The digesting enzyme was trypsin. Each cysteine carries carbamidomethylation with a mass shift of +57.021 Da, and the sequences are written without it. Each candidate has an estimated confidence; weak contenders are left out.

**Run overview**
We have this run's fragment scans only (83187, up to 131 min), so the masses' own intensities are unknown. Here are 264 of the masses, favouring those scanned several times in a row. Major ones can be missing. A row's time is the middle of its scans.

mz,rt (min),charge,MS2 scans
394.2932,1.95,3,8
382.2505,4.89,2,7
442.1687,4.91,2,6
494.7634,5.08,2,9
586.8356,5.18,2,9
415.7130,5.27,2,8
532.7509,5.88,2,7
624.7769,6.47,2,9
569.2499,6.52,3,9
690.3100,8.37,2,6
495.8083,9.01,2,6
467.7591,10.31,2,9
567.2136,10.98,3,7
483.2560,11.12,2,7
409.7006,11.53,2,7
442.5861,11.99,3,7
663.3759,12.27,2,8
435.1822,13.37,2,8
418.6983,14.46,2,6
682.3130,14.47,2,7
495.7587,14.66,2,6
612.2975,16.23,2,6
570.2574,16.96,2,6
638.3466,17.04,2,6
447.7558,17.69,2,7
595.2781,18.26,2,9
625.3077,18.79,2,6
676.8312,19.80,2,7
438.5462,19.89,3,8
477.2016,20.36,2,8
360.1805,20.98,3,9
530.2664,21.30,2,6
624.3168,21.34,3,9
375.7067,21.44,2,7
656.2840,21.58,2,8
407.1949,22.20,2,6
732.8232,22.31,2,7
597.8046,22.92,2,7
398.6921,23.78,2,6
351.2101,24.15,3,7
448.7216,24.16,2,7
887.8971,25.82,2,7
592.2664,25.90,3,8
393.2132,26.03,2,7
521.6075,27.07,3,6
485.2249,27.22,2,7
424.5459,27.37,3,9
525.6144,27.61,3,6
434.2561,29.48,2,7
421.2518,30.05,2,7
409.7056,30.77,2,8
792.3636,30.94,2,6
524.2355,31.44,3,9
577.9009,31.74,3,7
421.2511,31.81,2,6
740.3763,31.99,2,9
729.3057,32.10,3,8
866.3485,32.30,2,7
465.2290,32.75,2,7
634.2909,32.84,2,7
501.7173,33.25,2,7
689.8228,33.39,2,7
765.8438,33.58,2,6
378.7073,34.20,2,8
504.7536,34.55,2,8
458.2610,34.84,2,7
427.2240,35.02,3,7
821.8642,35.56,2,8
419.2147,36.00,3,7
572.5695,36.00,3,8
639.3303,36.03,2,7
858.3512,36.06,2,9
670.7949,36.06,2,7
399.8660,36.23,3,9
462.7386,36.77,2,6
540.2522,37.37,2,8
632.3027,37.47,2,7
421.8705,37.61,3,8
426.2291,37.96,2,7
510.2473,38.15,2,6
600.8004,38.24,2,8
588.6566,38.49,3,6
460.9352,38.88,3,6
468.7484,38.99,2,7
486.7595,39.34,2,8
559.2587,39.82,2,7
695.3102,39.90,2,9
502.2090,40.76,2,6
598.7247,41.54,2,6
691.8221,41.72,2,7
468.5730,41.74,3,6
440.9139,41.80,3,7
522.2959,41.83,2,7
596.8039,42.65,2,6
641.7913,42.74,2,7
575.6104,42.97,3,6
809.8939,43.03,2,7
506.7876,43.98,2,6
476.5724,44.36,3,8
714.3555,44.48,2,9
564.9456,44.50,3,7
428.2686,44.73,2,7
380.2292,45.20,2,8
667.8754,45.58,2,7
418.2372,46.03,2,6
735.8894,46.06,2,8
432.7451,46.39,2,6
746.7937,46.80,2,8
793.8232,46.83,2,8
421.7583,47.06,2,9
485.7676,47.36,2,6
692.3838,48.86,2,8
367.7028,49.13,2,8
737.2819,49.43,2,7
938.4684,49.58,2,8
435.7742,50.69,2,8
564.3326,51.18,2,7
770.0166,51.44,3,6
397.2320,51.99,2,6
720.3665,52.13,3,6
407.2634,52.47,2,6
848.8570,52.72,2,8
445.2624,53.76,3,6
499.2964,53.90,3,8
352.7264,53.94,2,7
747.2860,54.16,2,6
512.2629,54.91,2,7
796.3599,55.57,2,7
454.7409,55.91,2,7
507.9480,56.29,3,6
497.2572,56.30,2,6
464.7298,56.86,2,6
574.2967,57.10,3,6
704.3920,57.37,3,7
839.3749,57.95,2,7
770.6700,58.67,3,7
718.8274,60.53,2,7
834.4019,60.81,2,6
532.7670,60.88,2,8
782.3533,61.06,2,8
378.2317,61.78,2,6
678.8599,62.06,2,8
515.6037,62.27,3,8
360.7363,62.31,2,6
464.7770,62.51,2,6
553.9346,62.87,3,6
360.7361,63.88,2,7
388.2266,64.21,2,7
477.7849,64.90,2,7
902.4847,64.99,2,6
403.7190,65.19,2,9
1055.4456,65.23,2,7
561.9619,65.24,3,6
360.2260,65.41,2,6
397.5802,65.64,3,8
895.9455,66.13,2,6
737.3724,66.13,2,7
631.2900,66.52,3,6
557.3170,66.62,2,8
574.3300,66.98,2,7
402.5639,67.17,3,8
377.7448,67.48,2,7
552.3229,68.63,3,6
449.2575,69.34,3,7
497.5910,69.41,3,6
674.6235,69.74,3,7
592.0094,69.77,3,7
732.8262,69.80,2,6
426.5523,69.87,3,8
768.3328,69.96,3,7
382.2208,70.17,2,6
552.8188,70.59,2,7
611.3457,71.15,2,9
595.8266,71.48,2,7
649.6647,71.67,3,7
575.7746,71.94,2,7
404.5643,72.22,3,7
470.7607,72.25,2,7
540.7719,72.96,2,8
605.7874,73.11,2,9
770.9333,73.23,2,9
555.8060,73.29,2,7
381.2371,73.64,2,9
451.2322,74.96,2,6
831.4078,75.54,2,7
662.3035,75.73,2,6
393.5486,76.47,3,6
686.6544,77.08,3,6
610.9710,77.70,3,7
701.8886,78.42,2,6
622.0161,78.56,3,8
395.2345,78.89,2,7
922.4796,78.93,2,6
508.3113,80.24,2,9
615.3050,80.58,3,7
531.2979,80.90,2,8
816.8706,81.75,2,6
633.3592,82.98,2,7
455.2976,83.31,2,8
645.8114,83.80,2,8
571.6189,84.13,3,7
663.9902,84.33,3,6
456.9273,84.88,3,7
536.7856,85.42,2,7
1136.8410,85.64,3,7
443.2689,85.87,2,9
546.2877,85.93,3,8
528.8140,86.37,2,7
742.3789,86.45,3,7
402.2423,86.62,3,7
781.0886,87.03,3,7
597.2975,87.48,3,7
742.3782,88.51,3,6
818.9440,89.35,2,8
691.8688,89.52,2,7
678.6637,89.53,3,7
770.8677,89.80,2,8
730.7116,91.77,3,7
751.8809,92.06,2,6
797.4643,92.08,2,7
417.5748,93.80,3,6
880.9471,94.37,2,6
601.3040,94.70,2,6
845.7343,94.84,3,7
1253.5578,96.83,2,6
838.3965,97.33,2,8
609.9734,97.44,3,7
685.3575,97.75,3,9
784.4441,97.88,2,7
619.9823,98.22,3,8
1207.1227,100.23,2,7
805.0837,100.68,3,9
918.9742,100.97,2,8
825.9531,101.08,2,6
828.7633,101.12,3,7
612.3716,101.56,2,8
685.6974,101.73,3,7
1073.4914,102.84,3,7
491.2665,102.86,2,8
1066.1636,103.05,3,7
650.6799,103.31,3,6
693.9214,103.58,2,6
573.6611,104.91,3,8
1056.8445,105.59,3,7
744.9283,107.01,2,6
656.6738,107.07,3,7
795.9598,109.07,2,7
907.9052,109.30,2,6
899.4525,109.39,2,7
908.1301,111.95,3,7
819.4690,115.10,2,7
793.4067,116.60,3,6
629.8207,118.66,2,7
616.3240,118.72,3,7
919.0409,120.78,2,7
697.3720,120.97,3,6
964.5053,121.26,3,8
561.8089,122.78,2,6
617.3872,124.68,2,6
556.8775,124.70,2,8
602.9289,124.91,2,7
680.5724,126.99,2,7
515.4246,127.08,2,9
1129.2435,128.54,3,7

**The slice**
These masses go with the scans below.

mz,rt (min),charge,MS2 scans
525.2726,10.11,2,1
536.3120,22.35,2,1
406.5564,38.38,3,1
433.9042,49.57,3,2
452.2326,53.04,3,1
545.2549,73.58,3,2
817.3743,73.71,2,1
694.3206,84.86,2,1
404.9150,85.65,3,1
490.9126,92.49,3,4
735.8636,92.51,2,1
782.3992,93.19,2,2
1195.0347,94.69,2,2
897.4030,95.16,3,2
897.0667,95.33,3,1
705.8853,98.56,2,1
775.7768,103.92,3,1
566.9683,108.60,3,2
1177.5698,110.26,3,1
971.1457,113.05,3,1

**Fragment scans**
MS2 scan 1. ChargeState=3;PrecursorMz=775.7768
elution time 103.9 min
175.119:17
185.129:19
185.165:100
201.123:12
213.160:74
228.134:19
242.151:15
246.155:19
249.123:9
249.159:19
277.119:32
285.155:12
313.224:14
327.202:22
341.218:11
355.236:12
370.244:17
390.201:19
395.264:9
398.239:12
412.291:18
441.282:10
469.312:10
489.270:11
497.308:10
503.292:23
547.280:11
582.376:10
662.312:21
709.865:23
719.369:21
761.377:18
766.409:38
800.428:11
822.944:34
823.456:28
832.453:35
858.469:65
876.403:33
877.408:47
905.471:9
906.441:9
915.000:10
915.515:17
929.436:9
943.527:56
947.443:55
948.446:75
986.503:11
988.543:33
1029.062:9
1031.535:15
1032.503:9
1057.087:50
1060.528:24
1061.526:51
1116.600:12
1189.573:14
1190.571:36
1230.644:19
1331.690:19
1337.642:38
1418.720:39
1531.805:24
Labelled peaks: 175.12 (y1 +R), 246.16 (y2 +A), 503.29 (y4 +KE), 719.37 (y6 +TD), 988.54 (y9 +GIV), 1116.60 (y10 +Q), 1230.64 (y11 +N), 1331.69 (y12 +T), 1418.72 (y13 +S), 709.87 (y13++), 1531.81 (y14 +L), 766.41 (y14++), 822.94 (y15++ +I), 858.47 (y16++ +A), 915.00 (y17++ +I), 943.53 (y18++ +G), 1057.09 (y21++ +GGL), 213.16 (b2 +VL), 327.20 (b4 +GG), 497.31 (b6 +LG), 800.43 (y7-H2O), 185.17 (a2), 469.31 (a6), 185.13 (int(IA)), 201.12 (int(LS)), 228.13 (int(LGG)), 242.15 (int(GIA)), 285.16 (int(GGLG)), 341.22 (int(LGGL)), 355.24 (int(LGIA)), 398.24 (int(QGIV))
Top hit: VLGGLGIAILSTNQGIVTDKEAR
ID confidence: 0.99

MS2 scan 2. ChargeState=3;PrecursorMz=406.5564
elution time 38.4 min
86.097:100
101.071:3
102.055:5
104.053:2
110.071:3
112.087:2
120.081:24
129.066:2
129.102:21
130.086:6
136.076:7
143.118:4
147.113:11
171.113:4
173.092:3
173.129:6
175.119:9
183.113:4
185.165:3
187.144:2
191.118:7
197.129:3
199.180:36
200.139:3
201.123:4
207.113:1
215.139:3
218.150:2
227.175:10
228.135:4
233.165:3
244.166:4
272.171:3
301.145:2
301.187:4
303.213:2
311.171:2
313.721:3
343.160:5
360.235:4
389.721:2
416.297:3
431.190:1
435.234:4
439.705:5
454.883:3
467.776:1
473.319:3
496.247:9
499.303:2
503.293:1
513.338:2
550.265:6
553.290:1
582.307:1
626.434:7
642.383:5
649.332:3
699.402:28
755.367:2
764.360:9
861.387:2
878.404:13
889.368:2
Labelled peaks: 147.11 (y1 +K), 435.23 (y3 +CK), 550.27 (y4 +D), 649.33 (y5 +V), 764.36 (y6 +D), 878.40 (y7 +N), 439.71 (y7++), 496.25 (y8++ +I), 227.18 (b2 +LI), 129.10 (y1-H2O), 130.09 (y1-NH3), 431.19 (y7-NH3++), 199.18 (a2), 200.14 (int(IN-CO)), 228.14 (int(IN)), 343.16 (int(IND)), 86.10 (imm L/I)
Top hit: LIINDVDCKK
ID confidence: 0.99

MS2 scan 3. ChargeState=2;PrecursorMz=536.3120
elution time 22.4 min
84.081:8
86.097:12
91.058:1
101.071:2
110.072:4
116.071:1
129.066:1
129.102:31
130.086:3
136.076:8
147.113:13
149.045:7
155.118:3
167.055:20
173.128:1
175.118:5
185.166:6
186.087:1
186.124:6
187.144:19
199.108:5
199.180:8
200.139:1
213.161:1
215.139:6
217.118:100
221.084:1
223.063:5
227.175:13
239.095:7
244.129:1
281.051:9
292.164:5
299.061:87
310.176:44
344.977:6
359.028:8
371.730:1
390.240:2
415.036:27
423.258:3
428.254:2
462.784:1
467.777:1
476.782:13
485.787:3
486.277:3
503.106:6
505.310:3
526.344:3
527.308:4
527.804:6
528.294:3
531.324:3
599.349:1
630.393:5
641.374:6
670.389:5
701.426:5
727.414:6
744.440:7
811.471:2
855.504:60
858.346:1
Labelled peaks: nothing assigned
Top hit: no reliable match

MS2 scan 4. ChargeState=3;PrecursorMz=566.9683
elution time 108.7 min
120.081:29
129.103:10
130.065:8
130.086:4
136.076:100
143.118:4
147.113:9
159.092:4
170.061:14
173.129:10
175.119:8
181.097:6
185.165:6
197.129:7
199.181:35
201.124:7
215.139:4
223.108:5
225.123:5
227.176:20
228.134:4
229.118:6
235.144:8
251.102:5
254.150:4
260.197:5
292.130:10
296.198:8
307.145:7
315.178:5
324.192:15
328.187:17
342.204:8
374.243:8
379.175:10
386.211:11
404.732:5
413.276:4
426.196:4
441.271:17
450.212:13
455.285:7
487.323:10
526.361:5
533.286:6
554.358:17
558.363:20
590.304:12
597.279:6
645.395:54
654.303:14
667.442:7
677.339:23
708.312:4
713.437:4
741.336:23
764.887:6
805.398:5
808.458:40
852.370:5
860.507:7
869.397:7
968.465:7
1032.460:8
Labelled peaks: 175.12 (y1 +R), 379.18 (y3 +GM[Oxidation]), 450.21 (y4 +A), 597.28 (y5 +F), 654.30 (y6 +G), 741.34 (y7 +S), 869.40 (y8 +Q), 1032.46 (y9 +Y), 227.18 (b2 +LI), 441.27 (b4 +VD), 554.36 (b5 +L), 667.44 (b6 +I), 315.18 (y3-CH4SO), 533.29 (y5-CH4SO), 590.30 (y6-CH4SO), 677.34 (y7-CH4SO), 805.40 (y8-CH4SO), 852.37 (y8-NH3), 426.20 (y8-H2O++), 968.47 (y9-CH4SO), 199.18 (a2), 413.28 (a4), 526.36 (a5), 201.12 (int(DL-CO)), 229.12 (int(DL)), 292.13 (int(YQ)), 328.19 (int(IVD)), 342.20 (int(DLI)), 120.08 (imm F), 136.08 (imm Y)
Top hit: LIVDLIYQSGFAGM[Oxidation]R
ID confidence: 0.99

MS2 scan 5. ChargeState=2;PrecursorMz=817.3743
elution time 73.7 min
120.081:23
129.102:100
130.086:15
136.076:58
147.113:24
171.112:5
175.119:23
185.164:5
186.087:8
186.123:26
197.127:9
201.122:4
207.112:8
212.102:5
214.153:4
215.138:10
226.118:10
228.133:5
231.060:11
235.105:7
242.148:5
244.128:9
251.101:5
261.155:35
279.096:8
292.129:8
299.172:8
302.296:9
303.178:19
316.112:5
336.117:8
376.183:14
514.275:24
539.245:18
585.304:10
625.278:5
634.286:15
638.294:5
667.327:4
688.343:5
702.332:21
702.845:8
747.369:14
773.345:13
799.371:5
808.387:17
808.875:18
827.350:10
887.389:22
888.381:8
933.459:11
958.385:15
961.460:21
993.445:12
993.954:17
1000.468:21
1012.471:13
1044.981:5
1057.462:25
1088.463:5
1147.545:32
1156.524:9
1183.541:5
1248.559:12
Labelled peaks: 147.11 (y1 +K), 261.16 (y2 +N), 376.18 (y3 +D), 539.25 (y4 +Y), 773.35 (y6 +AY), 887.39 (y7 +N), 1000.47 (y8 +L), 1147.55 (y9 +F), 231.06 (b2 +DD), 634.29 (b6), 747.37 (b7 +L), 129.10 (y1-H2O), 130.09 (y1-NH3), 244.13 (y2-NH3), 808.88 (prec-NH3++), 299.17 (int(LNA)), 120.08 (imm F), 136.08 (imm Y)
Top hit: DDAGKFLNAYYDNK
ID confidence: 0.90

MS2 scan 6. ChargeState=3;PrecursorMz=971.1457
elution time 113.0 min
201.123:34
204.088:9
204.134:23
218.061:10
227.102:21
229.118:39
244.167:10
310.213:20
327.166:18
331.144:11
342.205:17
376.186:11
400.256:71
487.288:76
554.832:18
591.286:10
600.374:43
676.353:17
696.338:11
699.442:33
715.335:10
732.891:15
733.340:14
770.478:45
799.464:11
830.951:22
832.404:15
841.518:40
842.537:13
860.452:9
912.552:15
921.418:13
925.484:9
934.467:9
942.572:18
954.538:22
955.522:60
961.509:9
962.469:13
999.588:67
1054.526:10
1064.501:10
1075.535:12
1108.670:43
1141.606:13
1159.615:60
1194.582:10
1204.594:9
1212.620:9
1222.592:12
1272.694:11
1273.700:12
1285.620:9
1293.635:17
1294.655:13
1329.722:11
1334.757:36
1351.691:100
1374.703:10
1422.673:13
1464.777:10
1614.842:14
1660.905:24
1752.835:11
Labelled peaks: 204.13 (y2 +GK), 400.26 (y4 +PV), 487.29 (y5 +S), 600.37 (y6 +I), 699.44 (y7 +V), 770.48 (y8 +A), 841.52 (y9 +A), 942.57 (y10 +T), 999.59 (y11 +G), 1159.62 (y12 +C), 1272.69 (y13 +L), 1329.72 (y14 +G), 1285.62 (y24++), 229.12 (b2 +EV), 342.21 (b3 +L), 733.34 (b6 +FDE), 832.40 (b7 +V), 1075.54 (b9 +KD), 1222.59 (b10 +F), 1293.64 (b11 +A), 1422.67 (b12 +E), 1752.84 (b15 +CGL), 1141.61 (y12-H2O), 715.34 (b6-H2O), 1204.59 (b10-H2O), 201.12 (a2), 218.06 (int(CG)), 331.14 (int(CGL)), 376.19 (int(LFD)), 1273.70 (y13 M+1)
Top hit: EVLFDEVKDFAECGLCGTAAVISPVGK
ID confidence: 0.99

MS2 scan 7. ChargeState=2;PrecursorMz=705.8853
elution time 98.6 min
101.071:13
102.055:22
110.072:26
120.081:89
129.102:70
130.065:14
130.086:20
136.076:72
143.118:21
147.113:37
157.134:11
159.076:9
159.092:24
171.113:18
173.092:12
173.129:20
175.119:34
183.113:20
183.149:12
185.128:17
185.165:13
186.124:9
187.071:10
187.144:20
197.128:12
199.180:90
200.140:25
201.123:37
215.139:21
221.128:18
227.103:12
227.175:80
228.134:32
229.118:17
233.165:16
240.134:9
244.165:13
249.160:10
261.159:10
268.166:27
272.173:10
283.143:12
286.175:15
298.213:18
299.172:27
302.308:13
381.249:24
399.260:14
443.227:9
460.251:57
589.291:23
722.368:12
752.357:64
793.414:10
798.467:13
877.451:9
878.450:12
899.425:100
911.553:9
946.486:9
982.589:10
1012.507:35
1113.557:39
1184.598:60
Labelled peaks: 175.12 (y1 +R), 460.25 (y4 +PST), 589.29 (y5 +E), 752.36 (y6 +Y), 899.43 (y7 +F), 1012.51 (y8 +L), 1113.56 (y9 +T), 1184.60 (y10 +A), 227.18 (b2 +LL), 298.21 (b3 +A), 399.26 (b4 +T), 443.23 (y4-NH3), 381.25 (b4-H2O), 199.18 (a2), 157.13 (int(LA-CO)), 173.09 (int(AT)), 185.13 (int(LA)), 187.14 (int(TL-CO)), 197.13 (int(TL-H2O)), 215.14 (int(TL)), 227.10 (int(EP)), 233.17 (int(LF-CO)), 261.16 (int(LF)), 268.17 (int(LAT-H2O)), 286.18 (int(LAT)), 102.06 (imm E), 120.08 (imm F), 136.08 (imm Y)
Top hit: LLATLFYEPSTR
ID confidence: 0.99

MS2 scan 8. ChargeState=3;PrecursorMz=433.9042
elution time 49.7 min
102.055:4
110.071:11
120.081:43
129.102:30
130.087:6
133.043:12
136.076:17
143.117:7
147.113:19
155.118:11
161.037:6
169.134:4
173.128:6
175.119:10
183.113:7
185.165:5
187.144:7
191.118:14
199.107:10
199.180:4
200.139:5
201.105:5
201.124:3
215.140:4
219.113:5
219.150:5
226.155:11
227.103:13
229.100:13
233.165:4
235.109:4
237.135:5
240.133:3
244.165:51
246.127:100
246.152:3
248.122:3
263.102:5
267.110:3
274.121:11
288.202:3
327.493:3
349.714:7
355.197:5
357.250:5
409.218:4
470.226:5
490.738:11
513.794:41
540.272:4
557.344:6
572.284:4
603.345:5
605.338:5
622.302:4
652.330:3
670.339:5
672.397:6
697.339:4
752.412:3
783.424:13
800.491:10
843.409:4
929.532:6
Labelled peaks: 147.11 (y1 +K), 244.17 (y2 +P), 357.25 (y3 +L), 672.40 (y6 +DSL), 800.49 (y7 +K), 929.53 (y8 +E), 513.79 (y9++ +P), 274.12 (b2 +CL), 129.10 (y1-H2O), 130.09 (y1-NH3), 226.16 (y2-H2O), 133.04 (a1), 246.13 (a2), 173.13 (int(SL-CO)), 183.11 (int(SL-H2O)), 199.11 (int(PE-CO)), 201.12 (int(SL)), 227.10 (int(PE)), 355.20 (int(PEK)), 470.23 (int(PEKD)), 670.34 (int(PEKDSL)), 102.06 (imm E)
Top hit: CLPEKDSLLPK
ID confidence: 0.99

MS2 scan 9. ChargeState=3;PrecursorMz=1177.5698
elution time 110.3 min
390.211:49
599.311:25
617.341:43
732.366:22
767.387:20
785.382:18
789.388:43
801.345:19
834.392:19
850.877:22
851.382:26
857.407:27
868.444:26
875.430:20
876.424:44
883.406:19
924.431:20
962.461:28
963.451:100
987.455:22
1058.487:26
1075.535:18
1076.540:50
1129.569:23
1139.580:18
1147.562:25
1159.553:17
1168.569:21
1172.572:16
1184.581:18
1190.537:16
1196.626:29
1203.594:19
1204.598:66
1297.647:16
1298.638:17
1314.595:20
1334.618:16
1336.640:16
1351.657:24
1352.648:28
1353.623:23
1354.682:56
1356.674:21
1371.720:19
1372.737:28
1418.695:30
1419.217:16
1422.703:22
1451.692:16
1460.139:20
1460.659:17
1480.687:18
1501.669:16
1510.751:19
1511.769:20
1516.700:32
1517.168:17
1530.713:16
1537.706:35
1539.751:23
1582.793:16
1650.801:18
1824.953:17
Labelled peaks: 767.39 (y7), 868.44 (y8 +T), 1139.58 (y11 +GTI), 1196.63 (y12 +G), 1297.65 (y13 +T), 1354.68 (y14 +G), 1510.75 (y16 +GV), 599.31 (b6), 785.38 (b7 +W)
Top hit: TTGPEIWNDTDGQVDAFVAGVGTGGTITGTGEYLK via the M+3 peak
ID confidence: 0.85

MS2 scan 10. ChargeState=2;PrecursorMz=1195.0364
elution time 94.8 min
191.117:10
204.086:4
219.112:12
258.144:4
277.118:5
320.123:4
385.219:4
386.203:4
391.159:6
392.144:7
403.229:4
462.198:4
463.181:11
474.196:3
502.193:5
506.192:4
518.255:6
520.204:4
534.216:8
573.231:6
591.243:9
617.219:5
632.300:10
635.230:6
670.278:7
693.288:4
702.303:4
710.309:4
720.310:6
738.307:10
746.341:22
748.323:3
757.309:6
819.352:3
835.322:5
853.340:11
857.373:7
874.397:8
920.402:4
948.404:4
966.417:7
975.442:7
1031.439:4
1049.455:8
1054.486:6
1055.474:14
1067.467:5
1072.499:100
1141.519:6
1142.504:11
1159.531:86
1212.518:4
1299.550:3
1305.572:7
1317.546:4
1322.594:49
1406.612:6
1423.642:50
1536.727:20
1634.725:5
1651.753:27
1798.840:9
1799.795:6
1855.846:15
Labelled peaks: 403.23 (y3 +QQK), 518.26 (y4 +D), 632.30 (y5 +N), 746.34 (y6 +N), 874.40 (y7 +Q), 975.44 (y8 +T), 1072.50 (y9 +P), 1159.53 (y10 +S), 1322.59 (y11 +Y), 1423.64 (y12 +T), 1536.73 (y13 +L), 1651.75 (y14 +D), 1855.85 (y16 +GF), 219.11 (b2 +AF), 463.18 (b4 +ED), 534.22 (b5 +A), 591.24 (b6 +G), 738.31 (b7 +F), 853.34 (b8 +D), 966.42 (b9 +L), 1067.47 (b10 +T), 258.14 (y2-NH3), 385.22 (y3-H2O), 386.20 (y3-NH3), 857.37 (y7-NH3), 1054.49 (y9-H2O), 1055.47 (y9-NH3), 1141.52 (y10-H2O), 1142.50 (y10-NH3), 1305.57 (y11-NH3), 1406.61 (y12-NH3), 1634.73 (y14-NH3), 573.23 (b6-H2O), 835.32 (b8-H2O), 948.40 (b9-H2O), 1049.46 (b10-H2O), 1212.52 (b11-H2O), 1299.55 (b12-H2O), 191.12 (a2), 710.31 (a7), 277.12 (int(FE)), 320.12 (int(GFD)), 391.16 (int(DAGF)), 392.14 (int(FED)), 670.28 (int(PTQNND))
Top hit: AFEDAGFDLTYSPTQNNDQQK
ID confidence: 0.99

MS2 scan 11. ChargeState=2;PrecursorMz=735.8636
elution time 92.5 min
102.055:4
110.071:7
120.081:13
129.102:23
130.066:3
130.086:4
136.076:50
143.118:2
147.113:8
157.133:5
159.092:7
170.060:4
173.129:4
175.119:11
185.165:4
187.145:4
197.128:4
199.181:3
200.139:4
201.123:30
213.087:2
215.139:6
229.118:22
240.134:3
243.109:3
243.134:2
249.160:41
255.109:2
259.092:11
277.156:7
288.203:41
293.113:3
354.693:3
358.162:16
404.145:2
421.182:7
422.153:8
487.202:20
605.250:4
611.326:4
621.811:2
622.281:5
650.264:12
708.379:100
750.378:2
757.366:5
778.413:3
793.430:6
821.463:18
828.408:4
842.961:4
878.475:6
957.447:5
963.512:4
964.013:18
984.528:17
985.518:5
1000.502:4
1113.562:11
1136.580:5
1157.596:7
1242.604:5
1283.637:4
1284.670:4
Labelled peaks: 175.12 (y1 +R), 288.20 (y2 +L), 611.33 (y5 +HAD), 708.38 (y6 +P), 354.69 (y6++), 821.46 (y7 +I), 984.53 (y8 +Y), 1113.56 (y9 +E), 1242.60 (y10 +E), 621.81 (y10++), 229.12 (b2 +DL), 358.16 (b3 +E), 487.20 (b4 +E), 650.26 (b5 +Y), 201.12 (a2), 215.14 (int(LE-CO)), 243.13 (int(LE)), 249.16 (int(YI-CO)), 259.09 (int(EE)), 277.16 (int(YI)), 293.11 (int(EY)), 404.15 (int(EEY-H2O)), 421.18 (int(PHAD)), 422.15 (int(EEY)), 102.06 (imm E), 110.07 (imm H), 136.08 (imm Y)
Top hit: DLEEYIPHADLR
ID confidence: 0.99

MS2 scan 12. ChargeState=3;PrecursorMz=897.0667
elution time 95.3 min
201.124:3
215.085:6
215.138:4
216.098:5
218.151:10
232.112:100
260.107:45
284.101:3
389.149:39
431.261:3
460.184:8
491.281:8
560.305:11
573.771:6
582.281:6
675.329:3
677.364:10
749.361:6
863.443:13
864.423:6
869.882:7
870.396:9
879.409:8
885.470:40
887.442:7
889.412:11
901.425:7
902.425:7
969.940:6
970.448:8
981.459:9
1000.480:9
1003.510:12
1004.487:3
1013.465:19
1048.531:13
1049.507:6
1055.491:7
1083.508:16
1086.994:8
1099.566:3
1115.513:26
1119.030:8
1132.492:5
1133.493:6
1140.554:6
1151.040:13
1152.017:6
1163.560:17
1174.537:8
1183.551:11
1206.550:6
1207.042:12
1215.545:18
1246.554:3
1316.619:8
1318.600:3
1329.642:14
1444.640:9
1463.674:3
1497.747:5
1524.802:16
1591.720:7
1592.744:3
Labelled peaks: 218.15 (y2 +AK), 431.26 (y4 +NV), 560.31 (y5 +E), 675.33 (y6 +D), 885.47 (y8 +PI), 1048.53 (y9 +Y), 1329.64 (y12 +GSH), 1591.72 (y14 +FD), 869.88 (y15++ +M[Oxidation]), 969.94 (y17++ +SI), 1013.47 (y18++ +S), 1086.99 (y19++ +F), 1115.51 (y20++ +G), 1151.04 (y21++ +A), 1215.55 (y22++ +E), 260.11 (b2 +CV), 389.15 (b3 +E), 460.18 (b4 +A), 201.12 (y2-NH3), 981.46 (y18-CH4SO++), 1083.51 (y20-CH4SO++), 1119.03 (y21-CH4SO++), 1183.55 (y22-CH4SO++), 1206.55 (y22-H2O++), 1207.04 (y22-NH3++), 232.11 (a2), 970.45 (y17++ M+1)
Top hit: CVEAGFSSIM[Oxidation]FDGSHYPIDENVAK
ID confidence: 0.99

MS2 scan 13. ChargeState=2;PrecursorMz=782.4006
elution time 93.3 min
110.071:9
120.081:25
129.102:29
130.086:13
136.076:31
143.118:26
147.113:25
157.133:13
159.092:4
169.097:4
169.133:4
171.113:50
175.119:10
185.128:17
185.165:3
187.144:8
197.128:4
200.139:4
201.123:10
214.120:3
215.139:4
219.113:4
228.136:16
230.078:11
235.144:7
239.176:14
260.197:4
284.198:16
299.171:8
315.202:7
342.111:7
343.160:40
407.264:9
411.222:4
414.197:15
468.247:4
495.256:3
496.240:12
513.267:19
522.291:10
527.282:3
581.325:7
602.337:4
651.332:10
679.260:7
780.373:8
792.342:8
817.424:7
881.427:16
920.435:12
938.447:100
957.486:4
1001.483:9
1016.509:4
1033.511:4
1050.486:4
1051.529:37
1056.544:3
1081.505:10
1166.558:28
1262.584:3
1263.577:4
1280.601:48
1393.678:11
Labelled peaks: 147.11 (y1 +K), 260.20 (y2 +I), 407.26 (y3 +F), 522.29 (y4 +D), 651.33 (y5 +E), 780.37 (y6 +E), 881.43 (y7 +T), 938.45 (y8 +G), 1051.53 (y9 +I), 1166.56 (y10 +D), 1280.60 (y11 +N), 1393.68 (y12 +I), 171.11 (b2 +VA), 284.20 (b3 +I), 513.27 (b5 +ND), 129.10 (y1-H2O), 130.09 (y1-NH3), 920.44 (y8-H2O), 1033.51 (y9-H2O), 1262.58 (y11-H2O), 1263.58 (y11-NH3), 495.26 (b5-H2O), 496.24 (b5-NH3), 143.12 (a2), 157.13 (int(AI-CO)), 185.13 (int(AI)), 200.14 (int(IN-CO)), 228.14 (int(IN)), 230.08 (int(ND)), 299.17 (int(AIN)), 343.16 (int(IND)), 414.20 (int(AIND)), 120.08 (imm F)
Top hit: VAINDIGTEEDFIK
ID confidence: 0.99

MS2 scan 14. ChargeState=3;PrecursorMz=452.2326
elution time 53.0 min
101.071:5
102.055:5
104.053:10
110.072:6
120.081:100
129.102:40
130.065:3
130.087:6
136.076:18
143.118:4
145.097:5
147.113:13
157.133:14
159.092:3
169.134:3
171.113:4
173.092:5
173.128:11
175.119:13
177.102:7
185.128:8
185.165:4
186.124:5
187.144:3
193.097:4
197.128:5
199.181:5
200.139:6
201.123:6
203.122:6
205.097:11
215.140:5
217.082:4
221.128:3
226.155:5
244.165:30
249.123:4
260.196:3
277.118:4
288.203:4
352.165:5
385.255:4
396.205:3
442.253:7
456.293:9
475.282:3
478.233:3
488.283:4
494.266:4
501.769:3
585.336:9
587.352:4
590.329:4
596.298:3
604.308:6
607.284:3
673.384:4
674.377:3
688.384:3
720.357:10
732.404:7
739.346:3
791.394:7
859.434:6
Labelled peaks: 147.11 (y1 +K), 244.17 (y2 +P), 859.43 (y7), 494.27 (y8++ +K), 604.31 (y10++ +GY), 205.10 (b2 +FG), 739.35 (b6), 129.10 (y1-H2O), 130.09 (y1-NH3), 226.16 (y2-H2O), 177.10 (a2), 101.07 (imm Q), 102.06 (imm E), 104.05 (imm M), 120.08 (imm F), 136.08 (imm Y)
Top hit: FGYKNEMQIPK
ID confidence: 0.99
Probable co-eluting peptide: ATFEAPLR, charge 2, m/z 452.75; its peaks: 173.09 (b2), 175.12 (y1), 288.20 (y2), 385.26 (y3), 456.29 (y4), 585.34 (y5), 732.40 (y6)

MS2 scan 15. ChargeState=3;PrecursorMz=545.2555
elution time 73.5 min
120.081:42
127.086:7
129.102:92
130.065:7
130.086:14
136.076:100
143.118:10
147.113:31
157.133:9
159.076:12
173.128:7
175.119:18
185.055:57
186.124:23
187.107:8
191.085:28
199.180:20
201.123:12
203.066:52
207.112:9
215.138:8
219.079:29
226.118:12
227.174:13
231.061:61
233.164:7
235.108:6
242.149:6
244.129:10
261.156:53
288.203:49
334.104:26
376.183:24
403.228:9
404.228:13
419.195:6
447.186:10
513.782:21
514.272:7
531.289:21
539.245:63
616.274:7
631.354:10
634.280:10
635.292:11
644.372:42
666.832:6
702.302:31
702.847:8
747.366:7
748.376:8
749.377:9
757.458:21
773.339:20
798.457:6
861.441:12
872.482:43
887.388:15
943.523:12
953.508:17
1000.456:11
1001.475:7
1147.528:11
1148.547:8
Same neutral mass as scan 5, at another charge and at about the same time. The peaks in common include scan 5's b7, y1, y2, y3, y4, y6, y7 and y9.
Labelled peaks: 147.11 (y1 +K), 261.16 (y2 +N), 376.18 (y3 +D), 539.25 (y4 +Y), 702.30 (y5 +Y), 773.34 (y6 +A), 887.39 (y7 +N), 1147.53 (y9 +FL), 666.83 (y11++ +GK), 231.06 (b2 +DD), 634.28 (b6), 747.37 (b7 +L), 129.10 (y1-H2O), 130.09 (y1-NH3), 244.13 (y2-NH3), 235.11 (b5-H2O++), 616.27 (b6-H2O), 203.07 (a2), 186.12 (int(GK)), 404.23 (int(AGKF)), 120.08 (imm F), 136.08 (imm Y)
Top hit: DDAGKFLNAYYDNK
ID confidence: 0.99
Probable co-eluting peptide: M[Oxidation]ADILQDIR, charge 2, m/z 545.78; its peaks: 175.12 (y1), 219.08 (b2), 288.20 (y2), 334.10 (b3), 403.23 (y3), 531.29 (y4), 644.37 (y5), 757.46 (y6), 872.48 (y7), 943.52 (y8)

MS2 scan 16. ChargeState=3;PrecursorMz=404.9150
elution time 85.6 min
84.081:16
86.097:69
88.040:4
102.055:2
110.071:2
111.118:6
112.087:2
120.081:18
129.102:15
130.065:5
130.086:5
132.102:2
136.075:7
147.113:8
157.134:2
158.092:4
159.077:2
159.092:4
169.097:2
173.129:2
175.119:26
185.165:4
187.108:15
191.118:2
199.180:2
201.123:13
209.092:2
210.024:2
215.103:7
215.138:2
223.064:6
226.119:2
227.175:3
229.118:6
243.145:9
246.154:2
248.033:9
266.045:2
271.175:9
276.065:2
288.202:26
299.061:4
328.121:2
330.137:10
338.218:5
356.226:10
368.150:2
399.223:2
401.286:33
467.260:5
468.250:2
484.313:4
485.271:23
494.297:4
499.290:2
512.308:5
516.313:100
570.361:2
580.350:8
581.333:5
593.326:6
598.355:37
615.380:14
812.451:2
Labelled peaks: 175.12 (y1 +R), 288.20 (y2 +L), 401.29 (y3 +I), 516.31 (y4 +D), 615.38 (y5 +V), 243.15 (b2 +NK), 356.23 (b3 +L), 485.27 (b4 +E), 598.36 (b5 +L), 812.45 (b7 +VD), 158.09 (y1-NH3), 271.18 (y2-NH3), 499.29 (y4-NH3), 226.12 (b2-NH3), 338.22 (b3-H2O), 467.26 (b4-H2O), 580.35 (b5-H2O), 581.33 (b5-NH3), 570.36 (a5), 187.11 (int(VD-CO)), 199.18 (int(IL-CO)), 201.12 (int(DI-CO)), 215.10 (int(VD)), 227.18 (int(IL)), 229.12 (int(DI)), 484.31 (int(KLEL)), 84.08 (imm K-NH3), 86.10 (imm L/I), 88.04 (imm D), 102.06 (imm E), 112.09 (imm R-NH3)
Top hit: NKLELVDILR
ID confidence: 0.99

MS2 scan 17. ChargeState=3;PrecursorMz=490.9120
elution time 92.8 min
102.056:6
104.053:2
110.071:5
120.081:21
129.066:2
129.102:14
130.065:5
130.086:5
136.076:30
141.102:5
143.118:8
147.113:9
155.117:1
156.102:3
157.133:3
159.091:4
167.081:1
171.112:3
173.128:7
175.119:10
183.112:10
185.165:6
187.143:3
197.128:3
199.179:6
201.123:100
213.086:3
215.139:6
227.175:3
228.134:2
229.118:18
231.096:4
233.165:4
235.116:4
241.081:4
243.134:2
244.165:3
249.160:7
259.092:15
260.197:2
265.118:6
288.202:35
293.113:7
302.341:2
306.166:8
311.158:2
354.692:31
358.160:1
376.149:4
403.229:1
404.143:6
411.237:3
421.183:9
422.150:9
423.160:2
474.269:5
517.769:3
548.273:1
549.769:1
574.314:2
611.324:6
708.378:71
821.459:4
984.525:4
Same neutral mass as scan 11, in a different charge state and at about the same time. The peaks in common include that scan's b3, y1, y2, y5, y6, y6++, y7 and y8.
Labelled peaks: 175.12 (y1 +R), 288.20 (y2 +L), 403.23 (y3 +D), 474.27 (y4 +A), 611.32 (y5 +H), 306.17 (y5++), 708.38 (y6 +P), 354.69 (y6++), 821.46 (y7 +I), 411.24 (y7++), 984.53 (y8 +Y), 229.12 (b2 +DL), 358.16 (b3 +E), 201.12 (a2), 215.14 (int(LE-CO)), 231.10 (int(EE-CO)), 241.08 (int(EE-H2O)), 243.13 (int(LE)), 259.09 (int(EE)), 265.12 (int(EY-CO)), 293.11 (int(EY)), 421.18 (int(PHAD)), 102.06 (imm E), 110.07 (imm H), 136.08 (imm Y)
Top hit: DLEEYIPHADLR
ID confidence: 0.99

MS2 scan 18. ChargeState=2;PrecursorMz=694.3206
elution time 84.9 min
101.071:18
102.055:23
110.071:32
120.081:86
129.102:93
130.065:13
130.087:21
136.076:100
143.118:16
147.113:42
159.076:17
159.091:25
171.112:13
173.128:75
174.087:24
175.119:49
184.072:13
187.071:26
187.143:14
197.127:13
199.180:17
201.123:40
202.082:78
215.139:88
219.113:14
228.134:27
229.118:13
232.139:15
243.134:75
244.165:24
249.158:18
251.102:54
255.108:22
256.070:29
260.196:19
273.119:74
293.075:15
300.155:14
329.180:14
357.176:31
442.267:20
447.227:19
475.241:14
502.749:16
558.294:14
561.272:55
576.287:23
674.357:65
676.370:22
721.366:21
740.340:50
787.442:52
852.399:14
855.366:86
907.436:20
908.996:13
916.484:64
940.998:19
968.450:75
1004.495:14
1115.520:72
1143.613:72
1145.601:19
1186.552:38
Labelled peaks: 175.12 (y1 +R), 740.34 (y5), 855.37 (y6 +D), 968.45 (y7 +L), 1115.52 (y8 +F), 1186.55 (y9 +A), 202.08 (b2 +NS), 273.12 (b3 +A), 184.07 (b2-H2O), 255.11 (b3-H2O), 174.09 (a2), 102.06 (imm E), 120.08 (imm F), 136.08 (imm Y)
Top hit: NSAFLDCYIER
ID confidence: 0.99

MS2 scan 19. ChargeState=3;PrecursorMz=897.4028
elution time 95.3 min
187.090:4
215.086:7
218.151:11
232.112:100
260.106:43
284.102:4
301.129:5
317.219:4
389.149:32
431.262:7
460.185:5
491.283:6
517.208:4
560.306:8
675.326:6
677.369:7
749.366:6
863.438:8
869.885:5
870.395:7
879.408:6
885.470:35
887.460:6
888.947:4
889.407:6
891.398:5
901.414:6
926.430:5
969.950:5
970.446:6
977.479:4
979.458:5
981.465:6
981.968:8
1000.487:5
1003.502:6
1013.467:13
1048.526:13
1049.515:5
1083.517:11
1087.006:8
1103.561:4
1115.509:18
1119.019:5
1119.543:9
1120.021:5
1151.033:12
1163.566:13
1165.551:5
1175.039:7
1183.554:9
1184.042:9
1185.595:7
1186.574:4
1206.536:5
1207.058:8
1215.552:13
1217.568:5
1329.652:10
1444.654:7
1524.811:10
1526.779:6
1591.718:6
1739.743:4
Labelled peaks: 218.15 (y2 +AK), 317.22 (y3 +V), 431.26 (y4 +N), 560.31 (y5 +E), 675.33 (y6 +D), 885.47 (y8 +PI), 1048.53 (y9 +Y), 1185.60 (y10 +H), 1329.65 (y12 +GS), 1444.65 (y13 +D), 1591.72 (y14 +F), 869.89 (y15++ +M[Oxidation]), 926.43 (y16++ +I), 969.95 (y17++ +S), 1013.47 (y18++ +S), 1087.01 (y19++ +F), 1115.51 (y20++ +G), 1151.03 (y21++ +A), 1215.55 (y22++ +E), 260.11 (b2 +CV), 389.15 (b3 +E), 460.19 (b4 +A), 517.21 (b5 +G), 981.47 (y18-CH4SO++), 1083.52 (y20-CH4SO++), 1183.55 (y22-CH4SO++), 1206.54 (y22-H2O++), 1207.06 (y22-NH3++), 232.11 (a2), 891.40 (prec-NH3+++), 301.13 (int(HY)), 970.45 (y17++ M+1), 981.97 (y18-CH4SO++ M+1)
Top hit: CVEAGFSSIM[Oxidation]FDGSHYPIDENVAK via the M+1 peak
ID confidence: 0.99

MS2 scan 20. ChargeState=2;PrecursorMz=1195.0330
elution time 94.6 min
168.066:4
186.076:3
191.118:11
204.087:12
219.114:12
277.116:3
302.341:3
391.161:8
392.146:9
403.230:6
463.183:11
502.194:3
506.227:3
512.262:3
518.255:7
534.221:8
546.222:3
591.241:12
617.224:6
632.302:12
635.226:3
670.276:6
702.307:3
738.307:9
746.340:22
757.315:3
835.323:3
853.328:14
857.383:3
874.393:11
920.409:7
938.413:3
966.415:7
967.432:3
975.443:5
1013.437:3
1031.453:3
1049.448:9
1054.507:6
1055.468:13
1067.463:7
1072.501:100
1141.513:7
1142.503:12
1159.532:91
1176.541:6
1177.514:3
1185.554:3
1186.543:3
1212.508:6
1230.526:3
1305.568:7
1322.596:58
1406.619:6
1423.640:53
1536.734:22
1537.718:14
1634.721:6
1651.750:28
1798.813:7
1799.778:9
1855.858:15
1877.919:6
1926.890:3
Same precursor as scan 10 and at about the same time. The peaks in common include that scan's y8, y9, y10, y11, y12, y13, y14 and y16.
Labelled peaks: 403.23 (y3 +QQK), 518.26 (y4 +D), 632.30 (y5 +N), 746.34 (y6 +N), 874.39 (y7 +Q), 975.44 (y8 +T), 1072.50 (y9 +P), 1159.53 (y10 +S), 1322.60 (y11 +Y), 1423.64 (y12 +T), 1536.73 (y13 +L), 1651.75 (y14 +D), 1798.81 (y15 +F), 1855.86 (y16 +G), 1926.89 (y17 +A), 219.11 (b2 +AF), 463.18 (b4 +ED), 534.22 (b5 +A), 591.24 (b6 +G), 738.31 (b7 +F), 853.33 (b8 +D), 966.42 (b9 +L), 1067.46 (b10 +T), 1230.53 (b11 +Y), 857.38 (y7-NH3), 1054.51 (y9-H2O), 1055.47 (y9-NH3), 1141.51 (y10-H2O), 1142.50 (y10-NH3), 1305.57 (y11-NH3), 1406.62 (y12-NH3), 1634.72 (y14-NH3), 835.32 (b8-H2O), 1049.45 (b10-H2O), 1212.51 (b11-H2O), 191.12 (a2), 506.23 (a5), 277.12 (int(FE)), 391.16 (int(DAGF)), 392.15 (int(FED)), 670.28 (int(PTQNND))
Top hit: AFEDAGFDLTYSPTQNNDQQK
ID confidence: 0.99

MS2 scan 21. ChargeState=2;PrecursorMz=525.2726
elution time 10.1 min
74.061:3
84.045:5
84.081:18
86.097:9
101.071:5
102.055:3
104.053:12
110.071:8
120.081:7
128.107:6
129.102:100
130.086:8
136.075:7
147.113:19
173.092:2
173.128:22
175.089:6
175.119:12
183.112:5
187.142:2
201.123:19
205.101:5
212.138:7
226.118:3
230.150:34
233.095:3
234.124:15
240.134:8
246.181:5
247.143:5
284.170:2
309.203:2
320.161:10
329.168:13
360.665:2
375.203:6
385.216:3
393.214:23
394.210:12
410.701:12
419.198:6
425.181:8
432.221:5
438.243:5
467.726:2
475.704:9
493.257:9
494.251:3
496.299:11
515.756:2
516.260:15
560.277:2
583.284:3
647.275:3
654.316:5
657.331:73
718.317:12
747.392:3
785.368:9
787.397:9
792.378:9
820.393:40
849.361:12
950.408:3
Labelled peaks: 175.12 (y1 +R), 375.20 (y3 +AE), 432.22 (y4 +G), 560.28 (y5 +Q), 657.33 (y6 +P), 329.17 (y6++), 820.39 (y7 +Y), 410.70 (y7++), 230.15 (b2 +TK), 393.21 (b3 +Y), 320.16 (y6-H2O++), 212.14 (b2-H2O), 74.06 (a1), 84.05 (imm E-H2O), 84.08 (imm K-NH3), 101.07 (imm Q), 102.06 (imm E), 136.08 (imm Y)
Top hit: TKYPQGAER
ID confidence: 0.99

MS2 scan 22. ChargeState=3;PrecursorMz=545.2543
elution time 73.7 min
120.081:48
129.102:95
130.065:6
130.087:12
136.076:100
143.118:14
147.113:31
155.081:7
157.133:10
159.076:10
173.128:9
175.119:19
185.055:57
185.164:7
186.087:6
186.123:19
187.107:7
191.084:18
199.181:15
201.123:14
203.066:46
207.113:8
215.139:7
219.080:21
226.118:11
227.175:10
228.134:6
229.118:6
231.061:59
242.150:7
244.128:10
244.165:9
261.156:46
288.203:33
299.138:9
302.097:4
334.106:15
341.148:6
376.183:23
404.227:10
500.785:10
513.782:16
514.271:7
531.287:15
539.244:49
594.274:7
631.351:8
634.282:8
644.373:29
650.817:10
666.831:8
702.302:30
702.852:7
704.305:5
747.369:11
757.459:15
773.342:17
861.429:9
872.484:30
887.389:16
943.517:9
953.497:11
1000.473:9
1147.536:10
Same precursor as scan 15 and at about the same time. Recurring here: scan 15's y2, y3, y4, y5, y6, y7, y9 and y11++.
Labelled peaks: 147.11 (y1 +K), 261.16 (y2 +N), 376.18 (y3 +D), 539.24 (y4 +Y), 702.30 (y5 +Y), 773.34 (y6 +A), 887.39 (y7 +N), 1000.47 (y8 +L), 1147.54 (y9 +F), 666.83 (y11++ +GK), 231.06 (b2 +DD), 302.10 (b3 +A), 634.28 (b6 +GKF), 747.37 (b7 +L), 129.10 (y1-H2O), 130.09 (y1-NH3), 244.13 (y2-NH3), 203.07 (a2), 186.09 (int(NA)), 186.12 (int(GK)), 228.13 (int(LN)), 404.23 (int(AGKF)), 120.08 (imm F), 136.08 (imm Y)
Top hit: DDAGKFLNAYYDNK
ID confidence: 0.99
Probable co-eluting peptide: M[Oxidation]ADILQDIR, charge 2, m/z 545.78; its peaks: 175.12 (y1), 219.08 (b2), 288.20 (y2), 334.11 (b3), 531.29 (y4), 644.37 (y5), 757.46 (y6), 872.48 (y7), 943.52 (y8)

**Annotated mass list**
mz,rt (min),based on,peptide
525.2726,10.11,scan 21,TKYPQGAER
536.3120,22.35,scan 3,unassigned
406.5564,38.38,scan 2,LIINDVDCKK
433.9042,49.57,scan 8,CLPEKDSLLPK
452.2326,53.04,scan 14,FGYKNEMQIPK
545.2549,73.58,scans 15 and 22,DDAGKFLNAYYDNK
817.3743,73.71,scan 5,DDAGKFLNAYYDNK
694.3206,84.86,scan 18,NSAFLDCYIER
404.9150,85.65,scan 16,NKLELVDILR
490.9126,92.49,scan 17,DLEEYIPHADLR
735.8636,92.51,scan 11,DLEEYIPHADLR
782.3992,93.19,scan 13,VAINDIGTEEDFIK
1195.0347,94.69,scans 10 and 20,AFEDAGFDLTYSPTQNNDQQK
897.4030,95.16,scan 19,CVEAGFSSIM[Oxidation]FDGSHYPIDENVAK via the M+1 peak
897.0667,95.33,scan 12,CVEAGFSSIM[Oxidation]FDGSHYPIDENVAK
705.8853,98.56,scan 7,LLATLFYEPSTR
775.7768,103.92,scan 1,VLGGLGIAILSTNQGIVTDKEAR
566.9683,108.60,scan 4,LIVDLIYQSGFAGM[Oxidation]R
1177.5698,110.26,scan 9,TTGPEIWNDTDGQVDAFVAGVGTGGTITGTGEYLK via the M+3 peak
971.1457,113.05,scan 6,EVLFDEVKDFAECGLCGTAAVISPVGK